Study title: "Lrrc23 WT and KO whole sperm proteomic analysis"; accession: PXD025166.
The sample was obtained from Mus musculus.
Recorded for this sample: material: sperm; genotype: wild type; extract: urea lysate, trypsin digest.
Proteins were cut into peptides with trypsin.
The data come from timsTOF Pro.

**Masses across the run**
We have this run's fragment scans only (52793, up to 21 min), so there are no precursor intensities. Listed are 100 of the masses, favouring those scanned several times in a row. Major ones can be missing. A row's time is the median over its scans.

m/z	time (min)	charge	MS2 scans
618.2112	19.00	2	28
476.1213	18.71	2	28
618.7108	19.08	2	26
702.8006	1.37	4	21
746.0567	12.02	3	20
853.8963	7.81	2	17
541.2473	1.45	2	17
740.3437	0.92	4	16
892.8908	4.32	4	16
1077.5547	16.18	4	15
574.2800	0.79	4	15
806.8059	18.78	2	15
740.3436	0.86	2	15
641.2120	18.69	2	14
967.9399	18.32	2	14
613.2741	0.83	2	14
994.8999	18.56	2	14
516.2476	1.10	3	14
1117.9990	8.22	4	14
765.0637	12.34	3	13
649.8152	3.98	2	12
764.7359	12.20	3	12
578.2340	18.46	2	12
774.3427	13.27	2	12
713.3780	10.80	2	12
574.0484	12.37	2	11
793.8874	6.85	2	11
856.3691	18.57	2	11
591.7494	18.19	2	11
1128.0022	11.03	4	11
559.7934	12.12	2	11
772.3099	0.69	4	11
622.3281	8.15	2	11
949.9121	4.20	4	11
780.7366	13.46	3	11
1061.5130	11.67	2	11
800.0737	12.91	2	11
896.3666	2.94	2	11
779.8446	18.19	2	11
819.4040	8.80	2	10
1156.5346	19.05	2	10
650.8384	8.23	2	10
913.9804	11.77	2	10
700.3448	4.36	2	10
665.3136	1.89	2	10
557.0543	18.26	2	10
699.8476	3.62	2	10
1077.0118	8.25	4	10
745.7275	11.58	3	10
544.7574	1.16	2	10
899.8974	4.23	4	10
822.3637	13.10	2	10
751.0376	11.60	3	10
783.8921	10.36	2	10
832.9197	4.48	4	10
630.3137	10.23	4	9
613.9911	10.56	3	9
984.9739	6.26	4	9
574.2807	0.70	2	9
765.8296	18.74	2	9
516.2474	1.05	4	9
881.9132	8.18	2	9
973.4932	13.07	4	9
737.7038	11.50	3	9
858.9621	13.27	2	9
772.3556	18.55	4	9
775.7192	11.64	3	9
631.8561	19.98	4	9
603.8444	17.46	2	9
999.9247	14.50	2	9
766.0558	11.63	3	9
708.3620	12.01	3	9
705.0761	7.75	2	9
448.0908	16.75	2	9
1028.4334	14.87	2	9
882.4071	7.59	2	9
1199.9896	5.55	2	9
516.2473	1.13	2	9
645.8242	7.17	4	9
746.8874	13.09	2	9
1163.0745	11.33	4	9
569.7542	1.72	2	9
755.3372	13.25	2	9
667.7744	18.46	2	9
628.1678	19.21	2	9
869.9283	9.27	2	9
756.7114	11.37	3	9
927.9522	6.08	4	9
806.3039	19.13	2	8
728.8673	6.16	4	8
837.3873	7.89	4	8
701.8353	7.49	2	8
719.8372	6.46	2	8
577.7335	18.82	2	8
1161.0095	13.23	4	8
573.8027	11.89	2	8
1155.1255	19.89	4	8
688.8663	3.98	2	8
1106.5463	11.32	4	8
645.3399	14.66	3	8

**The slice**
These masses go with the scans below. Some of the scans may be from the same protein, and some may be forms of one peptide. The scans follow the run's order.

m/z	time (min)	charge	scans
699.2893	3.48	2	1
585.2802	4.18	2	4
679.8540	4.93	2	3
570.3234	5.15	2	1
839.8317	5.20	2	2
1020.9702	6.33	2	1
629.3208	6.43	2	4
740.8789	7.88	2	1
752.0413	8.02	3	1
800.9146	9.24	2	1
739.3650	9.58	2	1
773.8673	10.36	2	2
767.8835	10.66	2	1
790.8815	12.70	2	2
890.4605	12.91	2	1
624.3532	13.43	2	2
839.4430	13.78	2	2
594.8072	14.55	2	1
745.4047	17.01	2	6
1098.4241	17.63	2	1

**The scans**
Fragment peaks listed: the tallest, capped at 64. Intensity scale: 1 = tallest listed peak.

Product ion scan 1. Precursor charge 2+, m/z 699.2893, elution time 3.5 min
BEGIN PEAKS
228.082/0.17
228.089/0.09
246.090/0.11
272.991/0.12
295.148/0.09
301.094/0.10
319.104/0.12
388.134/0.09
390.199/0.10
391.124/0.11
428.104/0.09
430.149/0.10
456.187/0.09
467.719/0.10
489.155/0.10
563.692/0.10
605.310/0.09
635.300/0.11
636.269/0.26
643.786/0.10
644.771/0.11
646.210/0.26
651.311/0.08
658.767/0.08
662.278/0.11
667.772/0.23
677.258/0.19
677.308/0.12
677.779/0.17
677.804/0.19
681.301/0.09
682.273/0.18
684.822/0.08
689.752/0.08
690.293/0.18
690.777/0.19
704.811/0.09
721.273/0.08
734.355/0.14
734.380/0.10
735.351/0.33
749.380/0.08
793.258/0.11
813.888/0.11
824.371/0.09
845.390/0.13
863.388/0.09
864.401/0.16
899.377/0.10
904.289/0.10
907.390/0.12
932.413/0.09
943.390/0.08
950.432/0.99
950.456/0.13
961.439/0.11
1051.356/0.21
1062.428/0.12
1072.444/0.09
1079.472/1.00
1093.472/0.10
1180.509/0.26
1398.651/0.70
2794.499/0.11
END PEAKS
Putative IDs:
1) (cam)-C(cam)TESEEEEVTK, probable, 90%
Protein: Ubiquitin carboxyl-terminal hydrolase 14 (Usp14, Q9JMA1)
Labelled peaks: 301.094 = b2-18, 319.104 = b2, 388.134 = int EEE, 605.310 = y5, 646.210 = b5-18, 690.293 = p-18^2, 690.777 = p-17^2, 734.355 = y6, 793.258 = b6, 845.390 = y7-18, 863.388 = y7, 904.289 = b7-18, 932.413 = y8-18, 950.432 = y8, 1051.356 = b8, 1062.428 = y9-17, 1079.472 = y9, 1180.509 = y10

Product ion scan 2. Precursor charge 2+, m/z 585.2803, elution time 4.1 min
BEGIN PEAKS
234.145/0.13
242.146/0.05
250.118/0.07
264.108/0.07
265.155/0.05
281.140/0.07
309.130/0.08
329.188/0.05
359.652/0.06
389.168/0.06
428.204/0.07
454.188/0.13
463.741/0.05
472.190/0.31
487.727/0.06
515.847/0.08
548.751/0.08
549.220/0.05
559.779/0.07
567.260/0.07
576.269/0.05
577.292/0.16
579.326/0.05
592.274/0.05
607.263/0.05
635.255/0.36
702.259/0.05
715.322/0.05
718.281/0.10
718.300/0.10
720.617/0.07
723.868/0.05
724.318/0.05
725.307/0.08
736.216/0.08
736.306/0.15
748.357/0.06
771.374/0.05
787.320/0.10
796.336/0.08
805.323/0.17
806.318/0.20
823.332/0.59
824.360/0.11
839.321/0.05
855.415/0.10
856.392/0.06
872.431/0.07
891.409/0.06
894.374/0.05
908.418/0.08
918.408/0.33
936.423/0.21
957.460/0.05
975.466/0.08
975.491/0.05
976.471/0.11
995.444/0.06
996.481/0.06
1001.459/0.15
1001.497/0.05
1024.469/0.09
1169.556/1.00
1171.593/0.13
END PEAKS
Putative IDs:
1) (cam)-HNYYTSISK, uncertain, 55%
2) H(cam)NYYTSISK, outside chance, 35%
The fragments leave the site open.
Protein: Phosphoglycerate mutase 2 (Pgam2, O70250)
Labelled peaks under the best match: 234.145 = y2, 281.140 = a2, 309.130 = b2, 359.652 = b5-18^2, 454.188 = b3-18, 472.190 = b3, 576.269 = p-18^2, 607.263 = a4, 635.255 = b4, 718.300 = b5-18, 736.306 = b5, 805.323 = b6-18, 806.318 = b6-17, 823.332 = b6, 908.418 = a7, 918.408 = b7-18, 936.423 = b7, 957.460 = y8-18, 975.466 = y8, 1169.556 = p

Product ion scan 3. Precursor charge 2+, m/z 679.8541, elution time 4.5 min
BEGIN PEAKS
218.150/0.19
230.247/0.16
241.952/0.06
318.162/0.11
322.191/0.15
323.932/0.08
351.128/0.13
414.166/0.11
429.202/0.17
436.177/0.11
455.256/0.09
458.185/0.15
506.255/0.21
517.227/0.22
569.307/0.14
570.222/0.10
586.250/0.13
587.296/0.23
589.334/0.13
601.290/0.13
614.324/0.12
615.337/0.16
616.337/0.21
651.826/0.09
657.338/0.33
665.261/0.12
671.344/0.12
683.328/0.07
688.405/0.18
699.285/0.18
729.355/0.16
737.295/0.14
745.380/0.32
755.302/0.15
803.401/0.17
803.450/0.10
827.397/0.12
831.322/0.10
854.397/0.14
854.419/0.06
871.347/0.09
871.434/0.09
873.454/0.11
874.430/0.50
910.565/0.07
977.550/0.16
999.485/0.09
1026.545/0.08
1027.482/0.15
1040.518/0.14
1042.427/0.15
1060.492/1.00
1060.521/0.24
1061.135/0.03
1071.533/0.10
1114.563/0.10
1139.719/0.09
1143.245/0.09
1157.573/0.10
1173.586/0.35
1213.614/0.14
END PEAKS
Putative IDs:
1) (cam)-KLWEEQQAAAK, favoured, 80%
2) K(cam)LWEEQQAAAK, outside chance, 10%
The fragments leave the site open.
Protein: Glucosidase 2 subunit beta (Prkcsh, O08795)
Labelled peaks under the best match: 218.150 = y2, 429.202 = y8-17^2, 587.296 = y10^2, 614.324 = b4, 616.337 = y6, 671.344 = p-17^2, 745.380 = y7, 854.397 = b6-17, 871.434 = b6, 874.430 = y8, 999.485 = b7, 1060.492 = y9, 1173.586 = y10

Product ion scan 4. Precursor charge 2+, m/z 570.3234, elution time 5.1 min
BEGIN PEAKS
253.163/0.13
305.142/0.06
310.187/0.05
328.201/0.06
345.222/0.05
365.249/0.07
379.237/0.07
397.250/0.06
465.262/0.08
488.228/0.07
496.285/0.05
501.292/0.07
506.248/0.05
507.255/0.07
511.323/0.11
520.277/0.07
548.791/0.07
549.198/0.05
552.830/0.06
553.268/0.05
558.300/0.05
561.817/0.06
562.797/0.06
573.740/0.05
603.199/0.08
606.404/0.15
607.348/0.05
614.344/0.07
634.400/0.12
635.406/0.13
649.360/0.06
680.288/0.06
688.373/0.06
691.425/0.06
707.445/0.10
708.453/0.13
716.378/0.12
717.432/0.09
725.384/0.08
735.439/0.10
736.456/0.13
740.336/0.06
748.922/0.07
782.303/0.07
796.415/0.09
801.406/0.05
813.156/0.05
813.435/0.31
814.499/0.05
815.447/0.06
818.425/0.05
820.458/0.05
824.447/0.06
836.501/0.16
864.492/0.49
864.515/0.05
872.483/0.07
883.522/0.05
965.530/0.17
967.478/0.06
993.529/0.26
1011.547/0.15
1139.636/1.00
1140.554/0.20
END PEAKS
Putative IDs:
1) (cam)-IRPPLTEEK, favoured, 65%
2) none of these, outside chance, 35%
Protein: Hexokinase-1 (Hk1, P17710), if the peptide is right
Labelled peaks: 310.187 = b2-17, 488.228 = y4-18, 506.248 = y4, 561.817 = p-17^2, 606.404 = a5, 634.400 = b5, 716.378 = y6, 717.432 = b6-18, 735.439 = b6, 796.415 = y7-17, 813.435 = y7, 864.492 = b7, 965.530 = a8, 993.529 = b8, 1139.636 = p

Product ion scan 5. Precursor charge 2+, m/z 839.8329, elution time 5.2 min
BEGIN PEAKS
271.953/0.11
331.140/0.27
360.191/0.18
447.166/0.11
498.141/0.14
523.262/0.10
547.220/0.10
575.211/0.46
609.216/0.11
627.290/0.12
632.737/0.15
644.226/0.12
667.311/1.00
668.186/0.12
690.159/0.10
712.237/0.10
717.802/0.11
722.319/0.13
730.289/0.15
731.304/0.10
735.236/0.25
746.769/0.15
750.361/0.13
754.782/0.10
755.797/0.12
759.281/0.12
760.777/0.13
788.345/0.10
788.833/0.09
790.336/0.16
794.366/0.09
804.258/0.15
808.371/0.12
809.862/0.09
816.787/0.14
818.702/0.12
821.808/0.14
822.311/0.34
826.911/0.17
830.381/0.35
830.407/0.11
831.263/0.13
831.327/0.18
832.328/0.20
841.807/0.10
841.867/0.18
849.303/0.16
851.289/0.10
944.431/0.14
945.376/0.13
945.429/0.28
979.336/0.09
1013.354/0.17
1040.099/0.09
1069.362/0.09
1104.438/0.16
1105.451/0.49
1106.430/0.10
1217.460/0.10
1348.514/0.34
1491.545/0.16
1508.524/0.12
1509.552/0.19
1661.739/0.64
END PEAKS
Putative IDs:
1) (cam)-IC(cam)DEC(cam)NYGSYQGR, probable, 90%
Protein: PHD finger-like domain-containing protein 5A (Phf5a, P83870)
Labelled peaks: 331.140 = b2, 360.191 = y3, 523.262 = y4, 575.211 = b4, 667.311 = y6, 735.236 = b5, 754.782 = y12^2, 830.381 = y7, 831.263 = b6-18, 831.327 = p-17^2, 849.303 = b6, 944.431 = y8, 1069.362 = b8, 1104.438 = y9, 1348.514 = y11, 1491.545 = y12-17, 1508.524 = y12

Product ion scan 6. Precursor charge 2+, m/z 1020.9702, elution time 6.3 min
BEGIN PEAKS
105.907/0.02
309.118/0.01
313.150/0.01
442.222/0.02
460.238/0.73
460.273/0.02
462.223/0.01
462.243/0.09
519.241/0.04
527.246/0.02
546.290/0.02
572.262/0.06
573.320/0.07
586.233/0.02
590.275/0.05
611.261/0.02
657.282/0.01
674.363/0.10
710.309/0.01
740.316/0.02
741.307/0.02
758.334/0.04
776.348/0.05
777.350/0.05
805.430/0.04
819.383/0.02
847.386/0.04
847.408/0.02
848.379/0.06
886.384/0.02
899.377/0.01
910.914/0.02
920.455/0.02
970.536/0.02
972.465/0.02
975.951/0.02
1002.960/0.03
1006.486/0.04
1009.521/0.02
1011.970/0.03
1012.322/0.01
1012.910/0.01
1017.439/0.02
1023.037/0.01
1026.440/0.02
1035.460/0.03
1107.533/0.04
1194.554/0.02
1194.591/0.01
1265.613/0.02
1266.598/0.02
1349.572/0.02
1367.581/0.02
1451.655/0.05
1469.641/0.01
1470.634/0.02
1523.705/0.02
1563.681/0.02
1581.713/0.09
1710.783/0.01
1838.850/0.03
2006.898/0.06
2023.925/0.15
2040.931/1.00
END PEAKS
Putative IDs:
1) TTQSTAGEASTSNMTIPESK, secure, 99%
Protein: Isoform 2 of ATP-dependent 6-phosphofructokinase, muscle type (Pfkm, P47857-2) (or a close relative)
Labelled peaks: 313.150 = b3-18, 442.222 = y4-18, 460.238 = y4, 519.241 = b5, 572.262 = b6-18, 573.320 = y5, 590.275 = b6, 674.363 = y6, 758.334 = b8-18, 776.348 = b8, 819.383 = a9, 847.386 = b9, 910.914 = y18-18^2, 1006.486 = y9, 1011.970 = p-18^2, 1017.439 = b11-18, 1035.460 = b11, 1107.533 = y10, 1194.554 = y11, 1265.613 = y12, 1349.572 = b14-18, 1367.581 = b14, 1451.655 = y14, 1563.681 = b16-18, 1581.713 = b16, 1710.783 = y17, 1838.850 = y18, 2040.931 = p

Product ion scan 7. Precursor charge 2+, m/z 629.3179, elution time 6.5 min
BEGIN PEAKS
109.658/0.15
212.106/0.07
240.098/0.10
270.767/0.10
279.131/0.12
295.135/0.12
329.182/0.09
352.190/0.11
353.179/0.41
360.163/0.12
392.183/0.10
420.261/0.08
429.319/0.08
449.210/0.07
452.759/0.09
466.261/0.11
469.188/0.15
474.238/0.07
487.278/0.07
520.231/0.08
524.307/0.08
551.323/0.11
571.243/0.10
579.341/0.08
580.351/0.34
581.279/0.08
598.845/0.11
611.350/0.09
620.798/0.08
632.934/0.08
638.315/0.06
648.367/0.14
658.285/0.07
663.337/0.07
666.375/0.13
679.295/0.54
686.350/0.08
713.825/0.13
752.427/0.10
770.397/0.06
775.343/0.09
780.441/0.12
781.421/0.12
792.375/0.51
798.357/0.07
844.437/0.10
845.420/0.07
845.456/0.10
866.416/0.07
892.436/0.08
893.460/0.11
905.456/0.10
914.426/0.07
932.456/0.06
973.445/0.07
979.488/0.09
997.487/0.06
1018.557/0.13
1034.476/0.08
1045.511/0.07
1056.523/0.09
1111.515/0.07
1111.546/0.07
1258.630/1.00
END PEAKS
Putative IDs:
1) QE(-h2o)LILSNSEDK, probable, 85%
2) none of these, outside chance, 15%
Protein: Coatomer subunit alpha (Copa, Q8CIE6)
Labelled peaks: 212.106 = a2, 240.098 = b2, 353.179 = b3, 466.261 = b4, 579.341 = b5, 620.798 = p-17^2, 648.367 = b6-18, 666.375 = b6, 679.295 = y6, 775.343 = y7-17, 792.375 = y7, 905.456 = y8, 979.488 = b9-17, 1018.557 = y9, 1111.515 = b10, 1111.546 = y10-18

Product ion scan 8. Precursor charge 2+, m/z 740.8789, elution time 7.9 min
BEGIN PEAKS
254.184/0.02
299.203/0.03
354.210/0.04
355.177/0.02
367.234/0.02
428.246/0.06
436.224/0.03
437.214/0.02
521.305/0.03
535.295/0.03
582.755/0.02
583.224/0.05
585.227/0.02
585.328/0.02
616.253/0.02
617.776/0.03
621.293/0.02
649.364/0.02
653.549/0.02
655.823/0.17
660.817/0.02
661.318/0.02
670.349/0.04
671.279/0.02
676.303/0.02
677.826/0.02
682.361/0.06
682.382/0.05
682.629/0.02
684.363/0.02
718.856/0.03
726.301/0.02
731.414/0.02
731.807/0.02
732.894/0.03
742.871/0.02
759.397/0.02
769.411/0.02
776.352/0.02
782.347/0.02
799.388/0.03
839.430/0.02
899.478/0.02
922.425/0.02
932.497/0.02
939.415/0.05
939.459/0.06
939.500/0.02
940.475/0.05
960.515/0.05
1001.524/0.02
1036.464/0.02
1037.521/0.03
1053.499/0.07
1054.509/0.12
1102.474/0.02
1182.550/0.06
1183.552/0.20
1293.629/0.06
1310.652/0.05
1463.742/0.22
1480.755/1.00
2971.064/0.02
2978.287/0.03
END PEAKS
Putative IDs:
1) (cam)-LKENQEFVNFR, probable, 90%
Protein: Protein NipSnap homolog 2 (Nipsnap2, O55126)
Labelled peaks: 299.203 = b2, 428.246 = b3, 436.224 = y3, 535.295 = y4, 655.823 = y10^2, 670.349 = b5, 682.361 = y5, 799.388 = b6, 922.425 = y7-17, 939.459 = y7, 1036.464 = y8-17, 1053.499 = y8, 1182.550 = y9, 1293.629 = y10-17, 1310.652 = y10

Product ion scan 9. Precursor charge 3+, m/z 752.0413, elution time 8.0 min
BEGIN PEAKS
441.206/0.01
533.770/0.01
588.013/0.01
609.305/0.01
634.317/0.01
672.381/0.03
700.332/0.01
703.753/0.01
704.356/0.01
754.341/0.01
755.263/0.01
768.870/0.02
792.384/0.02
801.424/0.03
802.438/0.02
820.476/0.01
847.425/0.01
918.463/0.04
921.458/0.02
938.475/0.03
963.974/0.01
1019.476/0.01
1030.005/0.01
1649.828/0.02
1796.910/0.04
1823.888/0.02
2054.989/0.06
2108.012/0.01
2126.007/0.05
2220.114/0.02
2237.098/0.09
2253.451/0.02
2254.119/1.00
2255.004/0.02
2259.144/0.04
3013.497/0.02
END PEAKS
Putative IDs:
1) KAEEFLEAAAQQHEQLQQR, secure, 99%
Protein: Synaptonemal complex central element protein 1 (Syce1, Q9D495)
Labelled peaks: 441.206 = b4-17, 533.770 = y8^2, 672.381 = y5, 704.356 = y12^2, 768.870 = y13^2, 801.424 = y6, 847.425 = b7, 918.463 = b8, 921.458 = y7-17, 938.475 = y7, 1019.476 = y17-17^2, 1649.828 = y14, 1796.910 = y15, 1823.888 = b16, 2054.989 = y17, 2108.012 = y18-18, 2126.007 = y18, 2254.119 = p

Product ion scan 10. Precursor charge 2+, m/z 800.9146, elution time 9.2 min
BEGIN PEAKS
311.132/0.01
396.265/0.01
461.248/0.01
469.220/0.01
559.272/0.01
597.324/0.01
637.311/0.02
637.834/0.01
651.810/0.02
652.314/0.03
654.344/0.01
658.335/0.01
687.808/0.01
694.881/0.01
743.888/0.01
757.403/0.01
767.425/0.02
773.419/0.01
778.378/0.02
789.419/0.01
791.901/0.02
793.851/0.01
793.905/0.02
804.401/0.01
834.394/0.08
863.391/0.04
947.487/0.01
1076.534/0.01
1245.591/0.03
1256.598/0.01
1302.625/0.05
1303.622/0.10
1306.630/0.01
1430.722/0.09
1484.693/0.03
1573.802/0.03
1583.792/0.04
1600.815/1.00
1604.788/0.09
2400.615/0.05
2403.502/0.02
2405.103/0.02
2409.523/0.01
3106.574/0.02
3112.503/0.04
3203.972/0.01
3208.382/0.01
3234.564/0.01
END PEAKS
Putative IDs:
1) GLKPEELPTC(cam)ESLK, probable, 90%
Protein: Phosphoglycerate mutase 2 (Pgam2, O70250)
Labelled peaks: 396.265 = b4, 637.311 = b6-17, 651.810 = y11^2, 654.344 = b6, 767.425 = b7, 791.901 = p-18^2, 834.394 = y7, 947.487 = y8, 1076.534 = y9, 1302.625 = y11, 1430.722 = y12, 1600.815 = p

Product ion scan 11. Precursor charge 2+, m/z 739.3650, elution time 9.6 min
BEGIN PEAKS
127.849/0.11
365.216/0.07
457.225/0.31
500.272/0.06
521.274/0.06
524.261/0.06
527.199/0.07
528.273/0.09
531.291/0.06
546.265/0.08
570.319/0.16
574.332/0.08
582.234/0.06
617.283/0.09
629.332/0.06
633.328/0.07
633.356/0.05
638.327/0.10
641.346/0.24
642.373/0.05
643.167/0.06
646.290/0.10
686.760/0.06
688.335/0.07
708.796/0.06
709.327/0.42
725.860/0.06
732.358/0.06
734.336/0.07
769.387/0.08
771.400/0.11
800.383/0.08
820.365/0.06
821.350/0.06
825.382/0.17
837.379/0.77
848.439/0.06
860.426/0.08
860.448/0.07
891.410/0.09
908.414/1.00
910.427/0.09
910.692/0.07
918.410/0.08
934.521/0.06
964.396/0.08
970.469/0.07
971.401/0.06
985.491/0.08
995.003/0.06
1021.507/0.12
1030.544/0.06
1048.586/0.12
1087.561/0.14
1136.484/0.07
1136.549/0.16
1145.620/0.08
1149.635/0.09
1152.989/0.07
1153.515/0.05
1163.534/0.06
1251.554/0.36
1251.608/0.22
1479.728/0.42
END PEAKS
Putative IDs:
1) ILDDLAQYNEAGR, secure, 99%
Protein: Cilia- and flagella-associated protein 61 (Cfap61, Q8CEL2)
Labelled peaks: 457.225 = b4, 546.265 = y5, 570.319 = b5, 617.283 = y11-18^2, 641.346 = b6, 709.327 = y6, 820.365 = y7-17, 837.379 = y7, 891.410 = y8-17, 908.414 = y8, 1021.507 = y9, 1136.549 = y10, 1251.554 = y11

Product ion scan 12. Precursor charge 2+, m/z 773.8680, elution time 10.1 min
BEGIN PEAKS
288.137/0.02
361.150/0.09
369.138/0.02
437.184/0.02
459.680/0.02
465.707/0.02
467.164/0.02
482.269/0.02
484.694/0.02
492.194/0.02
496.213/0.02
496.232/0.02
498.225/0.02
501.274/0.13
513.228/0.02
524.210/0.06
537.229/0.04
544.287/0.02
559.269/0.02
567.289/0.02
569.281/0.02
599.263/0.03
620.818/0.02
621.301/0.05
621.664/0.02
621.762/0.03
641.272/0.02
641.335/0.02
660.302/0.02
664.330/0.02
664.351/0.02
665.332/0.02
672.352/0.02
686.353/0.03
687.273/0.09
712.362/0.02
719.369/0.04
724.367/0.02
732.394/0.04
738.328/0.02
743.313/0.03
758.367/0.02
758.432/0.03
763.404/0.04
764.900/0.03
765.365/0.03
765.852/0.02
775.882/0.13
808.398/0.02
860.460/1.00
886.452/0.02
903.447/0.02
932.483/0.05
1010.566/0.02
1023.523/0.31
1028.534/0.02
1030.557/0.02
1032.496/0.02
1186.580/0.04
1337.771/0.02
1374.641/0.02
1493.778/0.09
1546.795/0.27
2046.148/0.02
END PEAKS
Putative IDs:
1) SC(cam)LYYPVYPQTR, secure, 99%
Protein: Cilia- and flagella-associated protein 61 (Cfap61, Q8CEL2)
Labelled peaks: 361.150 = b3, 437.184 = int C(cam)LY, 501.274 = y4, 524.210 = b4, 641.335 = y10-18^2, 664.330 = y5, 687.273 = b5, 763.404 = y6, 765.365 = p-17^2, 860.460 = y7, 1023.523 = y8, 1186.580 = y9

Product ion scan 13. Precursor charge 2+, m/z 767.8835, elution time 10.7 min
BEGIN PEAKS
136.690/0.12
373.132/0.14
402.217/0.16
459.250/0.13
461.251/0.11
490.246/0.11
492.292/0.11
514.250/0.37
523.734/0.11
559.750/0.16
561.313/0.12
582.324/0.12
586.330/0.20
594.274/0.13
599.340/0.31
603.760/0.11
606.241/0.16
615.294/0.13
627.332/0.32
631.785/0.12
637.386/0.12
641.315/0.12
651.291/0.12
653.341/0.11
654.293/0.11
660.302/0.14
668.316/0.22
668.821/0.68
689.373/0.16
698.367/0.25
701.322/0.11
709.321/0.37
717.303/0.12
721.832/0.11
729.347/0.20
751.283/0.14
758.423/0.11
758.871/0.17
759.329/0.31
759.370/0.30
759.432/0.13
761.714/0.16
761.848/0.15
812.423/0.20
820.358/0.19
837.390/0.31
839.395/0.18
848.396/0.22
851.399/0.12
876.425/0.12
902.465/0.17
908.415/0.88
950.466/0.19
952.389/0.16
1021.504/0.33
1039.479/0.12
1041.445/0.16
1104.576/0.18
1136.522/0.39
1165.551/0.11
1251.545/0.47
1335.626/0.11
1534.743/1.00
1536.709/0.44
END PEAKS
Putative IDs:
1) (cam)-ILDDLAQYNEAGR, uncertain, 40%
2) none of these, uncertain, 60%
Protein: Cilia- and flagella-associated protein 61 (Cfap61, Q8CEL2), if the peptide is right
Labelled peaks: 514.250 = b4, 599.340 = a5, 627.332 = b5, 698.367 = b6, 709.321 = y6, 758.871 = p-18^2, 759.370 = p-17^2, 820.358 = y7-17, 837.390 = y7, 908.415 = y8, 1021.504 = y9, 1136.522 = y10, 1251.545 = y11, 1534.743 = p

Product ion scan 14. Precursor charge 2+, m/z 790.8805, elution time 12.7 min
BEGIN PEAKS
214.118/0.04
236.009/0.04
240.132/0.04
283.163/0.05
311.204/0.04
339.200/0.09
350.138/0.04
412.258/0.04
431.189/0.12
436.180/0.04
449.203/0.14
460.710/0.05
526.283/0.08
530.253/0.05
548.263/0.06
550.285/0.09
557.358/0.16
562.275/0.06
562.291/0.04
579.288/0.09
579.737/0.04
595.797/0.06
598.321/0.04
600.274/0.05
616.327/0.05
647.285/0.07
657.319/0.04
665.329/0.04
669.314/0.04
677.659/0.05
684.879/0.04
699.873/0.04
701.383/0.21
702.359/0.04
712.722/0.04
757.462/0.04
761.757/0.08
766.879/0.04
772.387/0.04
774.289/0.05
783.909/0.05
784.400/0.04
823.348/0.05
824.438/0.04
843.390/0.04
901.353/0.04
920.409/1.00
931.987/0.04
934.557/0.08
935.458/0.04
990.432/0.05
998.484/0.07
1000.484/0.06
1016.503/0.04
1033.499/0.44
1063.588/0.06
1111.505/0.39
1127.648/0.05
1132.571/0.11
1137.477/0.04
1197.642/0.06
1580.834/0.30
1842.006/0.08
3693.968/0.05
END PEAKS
Putative IDs:
1) VDSFVIPEDFQER, probable, 90%
Protein: Dynein axonemal heavy chain 1 (Dnah1, E9Q8T7)
Labelled peaks: 431.189 = b4-18, 449.203 = b4, 460.710 = y7^2, 530.253 = b5-18, 548.263 = b5, 579.288 = y4, 823.348 = y6, 920.409 = y7, 1033.499 = y8, 1132.571 = y9

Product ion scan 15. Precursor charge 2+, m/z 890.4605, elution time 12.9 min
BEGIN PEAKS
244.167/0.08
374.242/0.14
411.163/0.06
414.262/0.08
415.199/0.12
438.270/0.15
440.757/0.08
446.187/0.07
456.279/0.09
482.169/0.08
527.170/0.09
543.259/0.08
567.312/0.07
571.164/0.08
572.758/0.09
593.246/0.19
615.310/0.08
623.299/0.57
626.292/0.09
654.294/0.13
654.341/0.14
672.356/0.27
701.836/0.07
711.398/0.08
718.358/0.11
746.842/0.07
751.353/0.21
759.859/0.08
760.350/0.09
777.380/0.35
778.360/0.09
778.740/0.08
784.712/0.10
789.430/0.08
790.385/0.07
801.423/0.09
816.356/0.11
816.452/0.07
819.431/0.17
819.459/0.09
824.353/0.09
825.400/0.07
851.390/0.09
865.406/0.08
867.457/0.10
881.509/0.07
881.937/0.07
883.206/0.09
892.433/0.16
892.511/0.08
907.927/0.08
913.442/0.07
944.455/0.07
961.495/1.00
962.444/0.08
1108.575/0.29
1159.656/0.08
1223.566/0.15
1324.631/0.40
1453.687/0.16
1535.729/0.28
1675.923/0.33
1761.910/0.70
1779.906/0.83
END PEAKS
Putative IDs:
1) LLTQTDFPLQSYEPK, secure, 99%
Protein: Dynein axonemal heavy chain 1 (Dnah1, E9Q8T7)
Labelled peaks: 244.167 = y2, 438.270 = b4-18, 446.187 = int TQTD, 456.279 = b4, 623.299 = y5, 654.341 = b6-18, 672.356 = b6, 751.353 = y6, 777.380 = y13^2, 801.423 = b7-18, 819.431 = b7, 825.400 = y14-17^2, 881.937 = p-17^2, 944.455 = y8-17, 961.495 = y8, 1108.575 = y9, 1324.631 = y11, 1535.729 = y13-18, 1779.906 = p

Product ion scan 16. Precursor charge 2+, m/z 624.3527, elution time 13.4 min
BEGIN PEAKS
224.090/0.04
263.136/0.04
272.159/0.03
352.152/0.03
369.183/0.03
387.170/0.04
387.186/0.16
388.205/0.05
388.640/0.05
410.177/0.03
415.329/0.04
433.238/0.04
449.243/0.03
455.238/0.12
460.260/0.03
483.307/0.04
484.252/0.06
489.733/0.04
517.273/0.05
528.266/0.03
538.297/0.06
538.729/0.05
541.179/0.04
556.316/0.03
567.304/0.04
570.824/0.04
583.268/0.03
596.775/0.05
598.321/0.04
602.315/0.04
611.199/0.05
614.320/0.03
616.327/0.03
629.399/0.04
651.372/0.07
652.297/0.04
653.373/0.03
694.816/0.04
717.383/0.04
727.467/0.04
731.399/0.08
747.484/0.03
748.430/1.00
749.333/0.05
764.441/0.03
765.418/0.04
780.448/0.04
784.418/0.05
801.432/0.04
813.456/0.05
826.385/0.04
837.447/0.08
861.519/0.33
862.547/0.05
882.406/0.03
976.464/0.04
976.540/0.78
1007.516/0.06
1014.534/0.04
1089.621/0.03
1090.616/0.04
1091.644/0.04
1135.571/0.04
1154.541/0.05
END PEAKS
Putative IDs:
1) (cam)-TLDLPIYVTR, probable, 85%
2) none of these, outside chance, 15%
Protein: Coatomer subunit alpha (Copa, Q8CIE6)
Labelled peaks: 263.136 = int YV, 272.159 = b2, 387.186 = b3, 538.297 = y4, 651.372 = y5, 731.399 = y6-17, 748.430 = y6, 861.519 = y7, 976.540 = y8, 1089.621 = y9, 1090.616 = y9 iso1

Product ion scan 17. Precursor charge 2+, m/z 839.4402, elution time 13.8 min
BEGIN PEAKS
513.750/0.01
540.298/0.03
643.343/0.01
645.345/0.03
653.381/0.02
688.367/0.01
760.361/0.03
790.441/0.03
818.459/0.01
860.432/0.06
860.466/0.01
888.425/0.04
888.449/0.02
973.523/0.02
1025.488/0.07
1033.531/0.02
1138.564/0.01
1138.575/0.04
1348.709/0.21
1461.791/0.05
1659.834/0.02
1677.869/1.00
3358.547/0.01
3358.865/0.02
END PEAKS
Putative IDs:
1) SELPILHQDWLNGR, secure, 99%
Labelled peaks: 540.298 = b5, 645.345 = y5, 653.381 = b6, 760.361 = y6, 790.441 = b7, 888.425 = y7, 1025.488 = y8, 1033.531 = b9, 1138.575 = y9, 1348.709 = y11, 1461.791 = y12, 1677.869 = p

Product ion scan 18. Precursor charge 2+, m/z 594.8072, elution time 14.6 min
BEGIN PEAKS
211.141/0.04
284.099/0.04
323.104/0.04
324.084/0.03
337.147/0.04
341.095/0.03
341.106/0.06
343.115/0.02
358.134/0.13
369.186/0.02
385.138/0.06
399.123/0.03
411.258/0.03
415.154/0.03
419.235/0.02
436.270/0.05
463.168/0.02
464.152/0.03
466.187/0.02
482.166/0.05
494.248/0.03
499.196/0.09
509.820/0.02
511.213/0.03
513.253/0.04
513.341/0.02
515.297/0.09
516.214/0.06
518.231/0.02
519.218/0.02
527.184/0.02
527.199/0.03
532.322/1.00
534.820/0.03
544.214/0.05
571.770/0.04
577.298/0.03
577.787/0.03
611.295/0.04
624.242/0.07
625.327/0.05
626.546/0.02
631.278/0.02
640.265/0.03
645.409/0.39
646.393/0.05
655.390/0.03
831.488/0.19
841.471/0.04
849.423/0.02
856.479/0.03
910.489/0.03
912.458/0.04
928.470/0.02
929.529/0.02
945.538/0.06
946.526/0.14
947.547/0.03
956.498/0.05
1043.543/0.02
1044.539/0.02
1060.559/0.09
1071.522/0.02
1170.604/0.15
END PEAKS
Putative IDs:
1) QDNWIPLFR, secure, 99%
Protein: Cilia- and flagella-associated protein 61 (Cfap61, Q8CEL2)
Labelled peaks: 341.106 = b3-17, 358.134 = b3, 515.297 = y4-17, 527.184 = b4-17, 532.322 = y4, 544.214 = b4, 640.265 = b5-17, 645.409 = y5, 831.488 = y6, 849.423 = b7-18, 945.538 = y7, 1043.543 = y8-17, 1044.539 = y8-17 iso1, 1060.559 = y8

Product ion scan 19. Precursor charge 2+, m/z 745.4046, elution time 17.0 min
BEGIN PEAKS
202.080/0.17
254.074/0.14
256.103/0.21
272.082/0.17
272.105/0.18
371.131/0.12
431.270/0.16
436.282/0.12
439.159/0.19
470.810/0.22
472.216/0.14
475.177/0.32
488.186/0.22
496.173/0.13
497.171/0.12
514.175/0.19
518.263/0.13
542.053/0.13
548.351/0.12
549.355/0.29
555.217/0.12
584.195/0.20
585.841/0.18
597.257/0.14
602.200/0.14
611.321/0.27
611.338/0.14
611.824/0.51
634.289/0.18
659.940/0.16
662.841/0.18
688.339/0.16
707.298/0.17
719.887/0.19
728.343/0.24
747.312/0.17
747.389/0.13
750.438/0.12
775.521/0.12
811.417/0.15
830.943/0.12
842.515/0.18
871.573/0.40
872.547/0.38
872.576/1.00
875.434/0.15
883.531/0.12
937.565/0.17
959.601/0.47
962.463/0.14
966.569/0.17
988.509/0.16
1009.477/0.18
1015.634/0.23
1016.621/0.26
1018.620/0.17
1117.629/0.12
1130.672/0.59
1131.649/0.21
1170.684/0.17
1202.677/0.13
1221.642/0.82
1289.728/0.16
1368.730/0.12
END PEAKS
Putative IDs:
1) NSSADGSPLLLFLR, probable, 90%
Protein: Nucleolar protein 9 (Nop9, Q8BMC4)
Labelled peaks: 202.080 = b2, 470.810 = y8-18^2, 475.177 = b5, 548.351 = y4, 602.200 = b7-17, 871.573 = y7, 1015.634 = y9, 1130.672 = y10

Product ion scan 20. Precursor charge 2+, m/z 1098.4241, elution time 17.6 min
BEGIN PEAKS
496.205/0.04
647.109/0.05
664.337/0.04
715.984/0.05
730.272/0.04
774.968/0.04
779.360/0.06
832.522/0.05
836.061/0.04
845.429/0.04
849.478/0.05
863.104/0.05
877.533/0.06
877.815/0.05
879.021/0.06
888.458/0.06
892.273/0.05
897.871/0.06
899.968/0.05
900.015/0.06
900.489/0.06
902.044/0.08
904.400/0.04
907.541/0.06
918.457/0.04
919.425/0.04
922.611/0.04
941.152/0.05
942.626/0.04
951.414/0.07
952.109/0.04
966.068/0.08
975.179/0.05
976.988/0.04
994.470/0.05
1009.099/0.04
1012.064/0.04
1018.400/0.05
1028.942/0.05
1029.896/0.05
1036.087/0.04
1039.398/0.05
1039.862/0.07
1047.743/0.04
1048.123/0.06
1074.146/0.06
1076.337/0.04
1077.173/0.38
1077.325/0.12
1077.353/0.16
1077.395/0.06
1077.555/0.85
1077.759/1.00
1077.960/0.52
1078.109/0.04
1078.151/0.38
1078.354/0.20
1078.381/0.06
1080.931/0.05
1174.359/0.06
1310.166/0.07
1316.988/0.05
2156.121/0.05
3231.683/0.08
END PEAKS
Putative IDs: unidentified

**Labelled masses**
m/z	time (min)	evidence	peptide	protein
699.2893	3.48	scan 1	(cam)-C(cam)TESEEEEVTK	Usp14
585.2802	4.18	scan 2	(cam)-HNYYTSISK (site uncertain)	Pgam2
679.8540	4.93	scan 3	(cam)-KLWEEQQAAAK (site uncertain)	Prkcsh
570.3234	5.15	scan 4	(cam)-IRPPLTEEK (uncertain)	Hk1, if the peptide is right
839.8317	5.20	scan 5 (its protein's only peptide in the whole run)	(cam)-IC(cam)DEC(cam)NYGSYQGR	Phf5a (rests on one peptide)
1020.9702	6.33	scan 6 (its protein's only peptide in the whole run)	TTQSTAGEASTSNMTIPESK	Pfkm (or a close relative) (rests on one peptide)
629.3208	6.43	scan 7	QE(-h2o)LILSNSEDK	Copa
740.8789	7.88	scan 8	(cam)-LKENQEFVNFR	Nipsnap2
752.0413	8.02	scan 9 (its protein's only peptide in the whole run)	KAEEFLEAAAQQHEQLQQR	Syce1 (rests on one peptide)
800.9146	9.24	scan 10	GLKPEELPTC(cam)ESLK	Pgam2
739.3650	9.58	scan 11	ILDDLAQYNEAGR	Cfap61
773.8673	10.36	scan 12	SC(cam)LYYPVYPQTR	Cfap61
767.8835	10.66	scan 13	(cam)-ILDDLAQYNEAGR (only a guess)	Cfap61, if the peptide is right
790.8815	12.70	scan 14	VDSFVIPEDFQER	Dnah1
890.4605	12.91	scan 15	LLTQTDFPLQSYEPK	Dnah1
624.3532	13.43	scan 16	(cam)-TLDLPIYVTR	Copa
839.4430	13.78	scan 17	SELPILHQDWLNGR	-
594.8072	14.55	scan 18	QDNWIPLFR	Cfap61
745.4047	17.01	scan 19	NSSADGSPLLLFLR	Nop9
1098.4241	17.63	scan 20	unlabelled	-

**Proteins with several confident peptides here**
- Scans 2 and 10: 2 peptides of Phosphoglycerate mutase 2 (Pgam2, O70250). These scans cover residues 130-138 and 144-157 of its 253 residues.
- Scans 7 and 16: 2 peptides of Coatomer subunit alpha (Copa, Q8CIE6). These scans cover residues 261-271 and 563-572 of its 1224 residues.
- Scans 11, 12 and 18: 3 peptides of Cilia- and flagella-associated protein 61 (Cfap61, Q8CEL2). These scans cover residues 81-89, 505-517 and 600-611 of its 1252 residues. Scan 13 may belong here too.
- Scans 14 and 15: 2 peptides of Dynein axonemal heavy chain 1 (Dnah1, E9Q8T7). These scans cover residues 121-133 and 145-159 of its 4250 residues.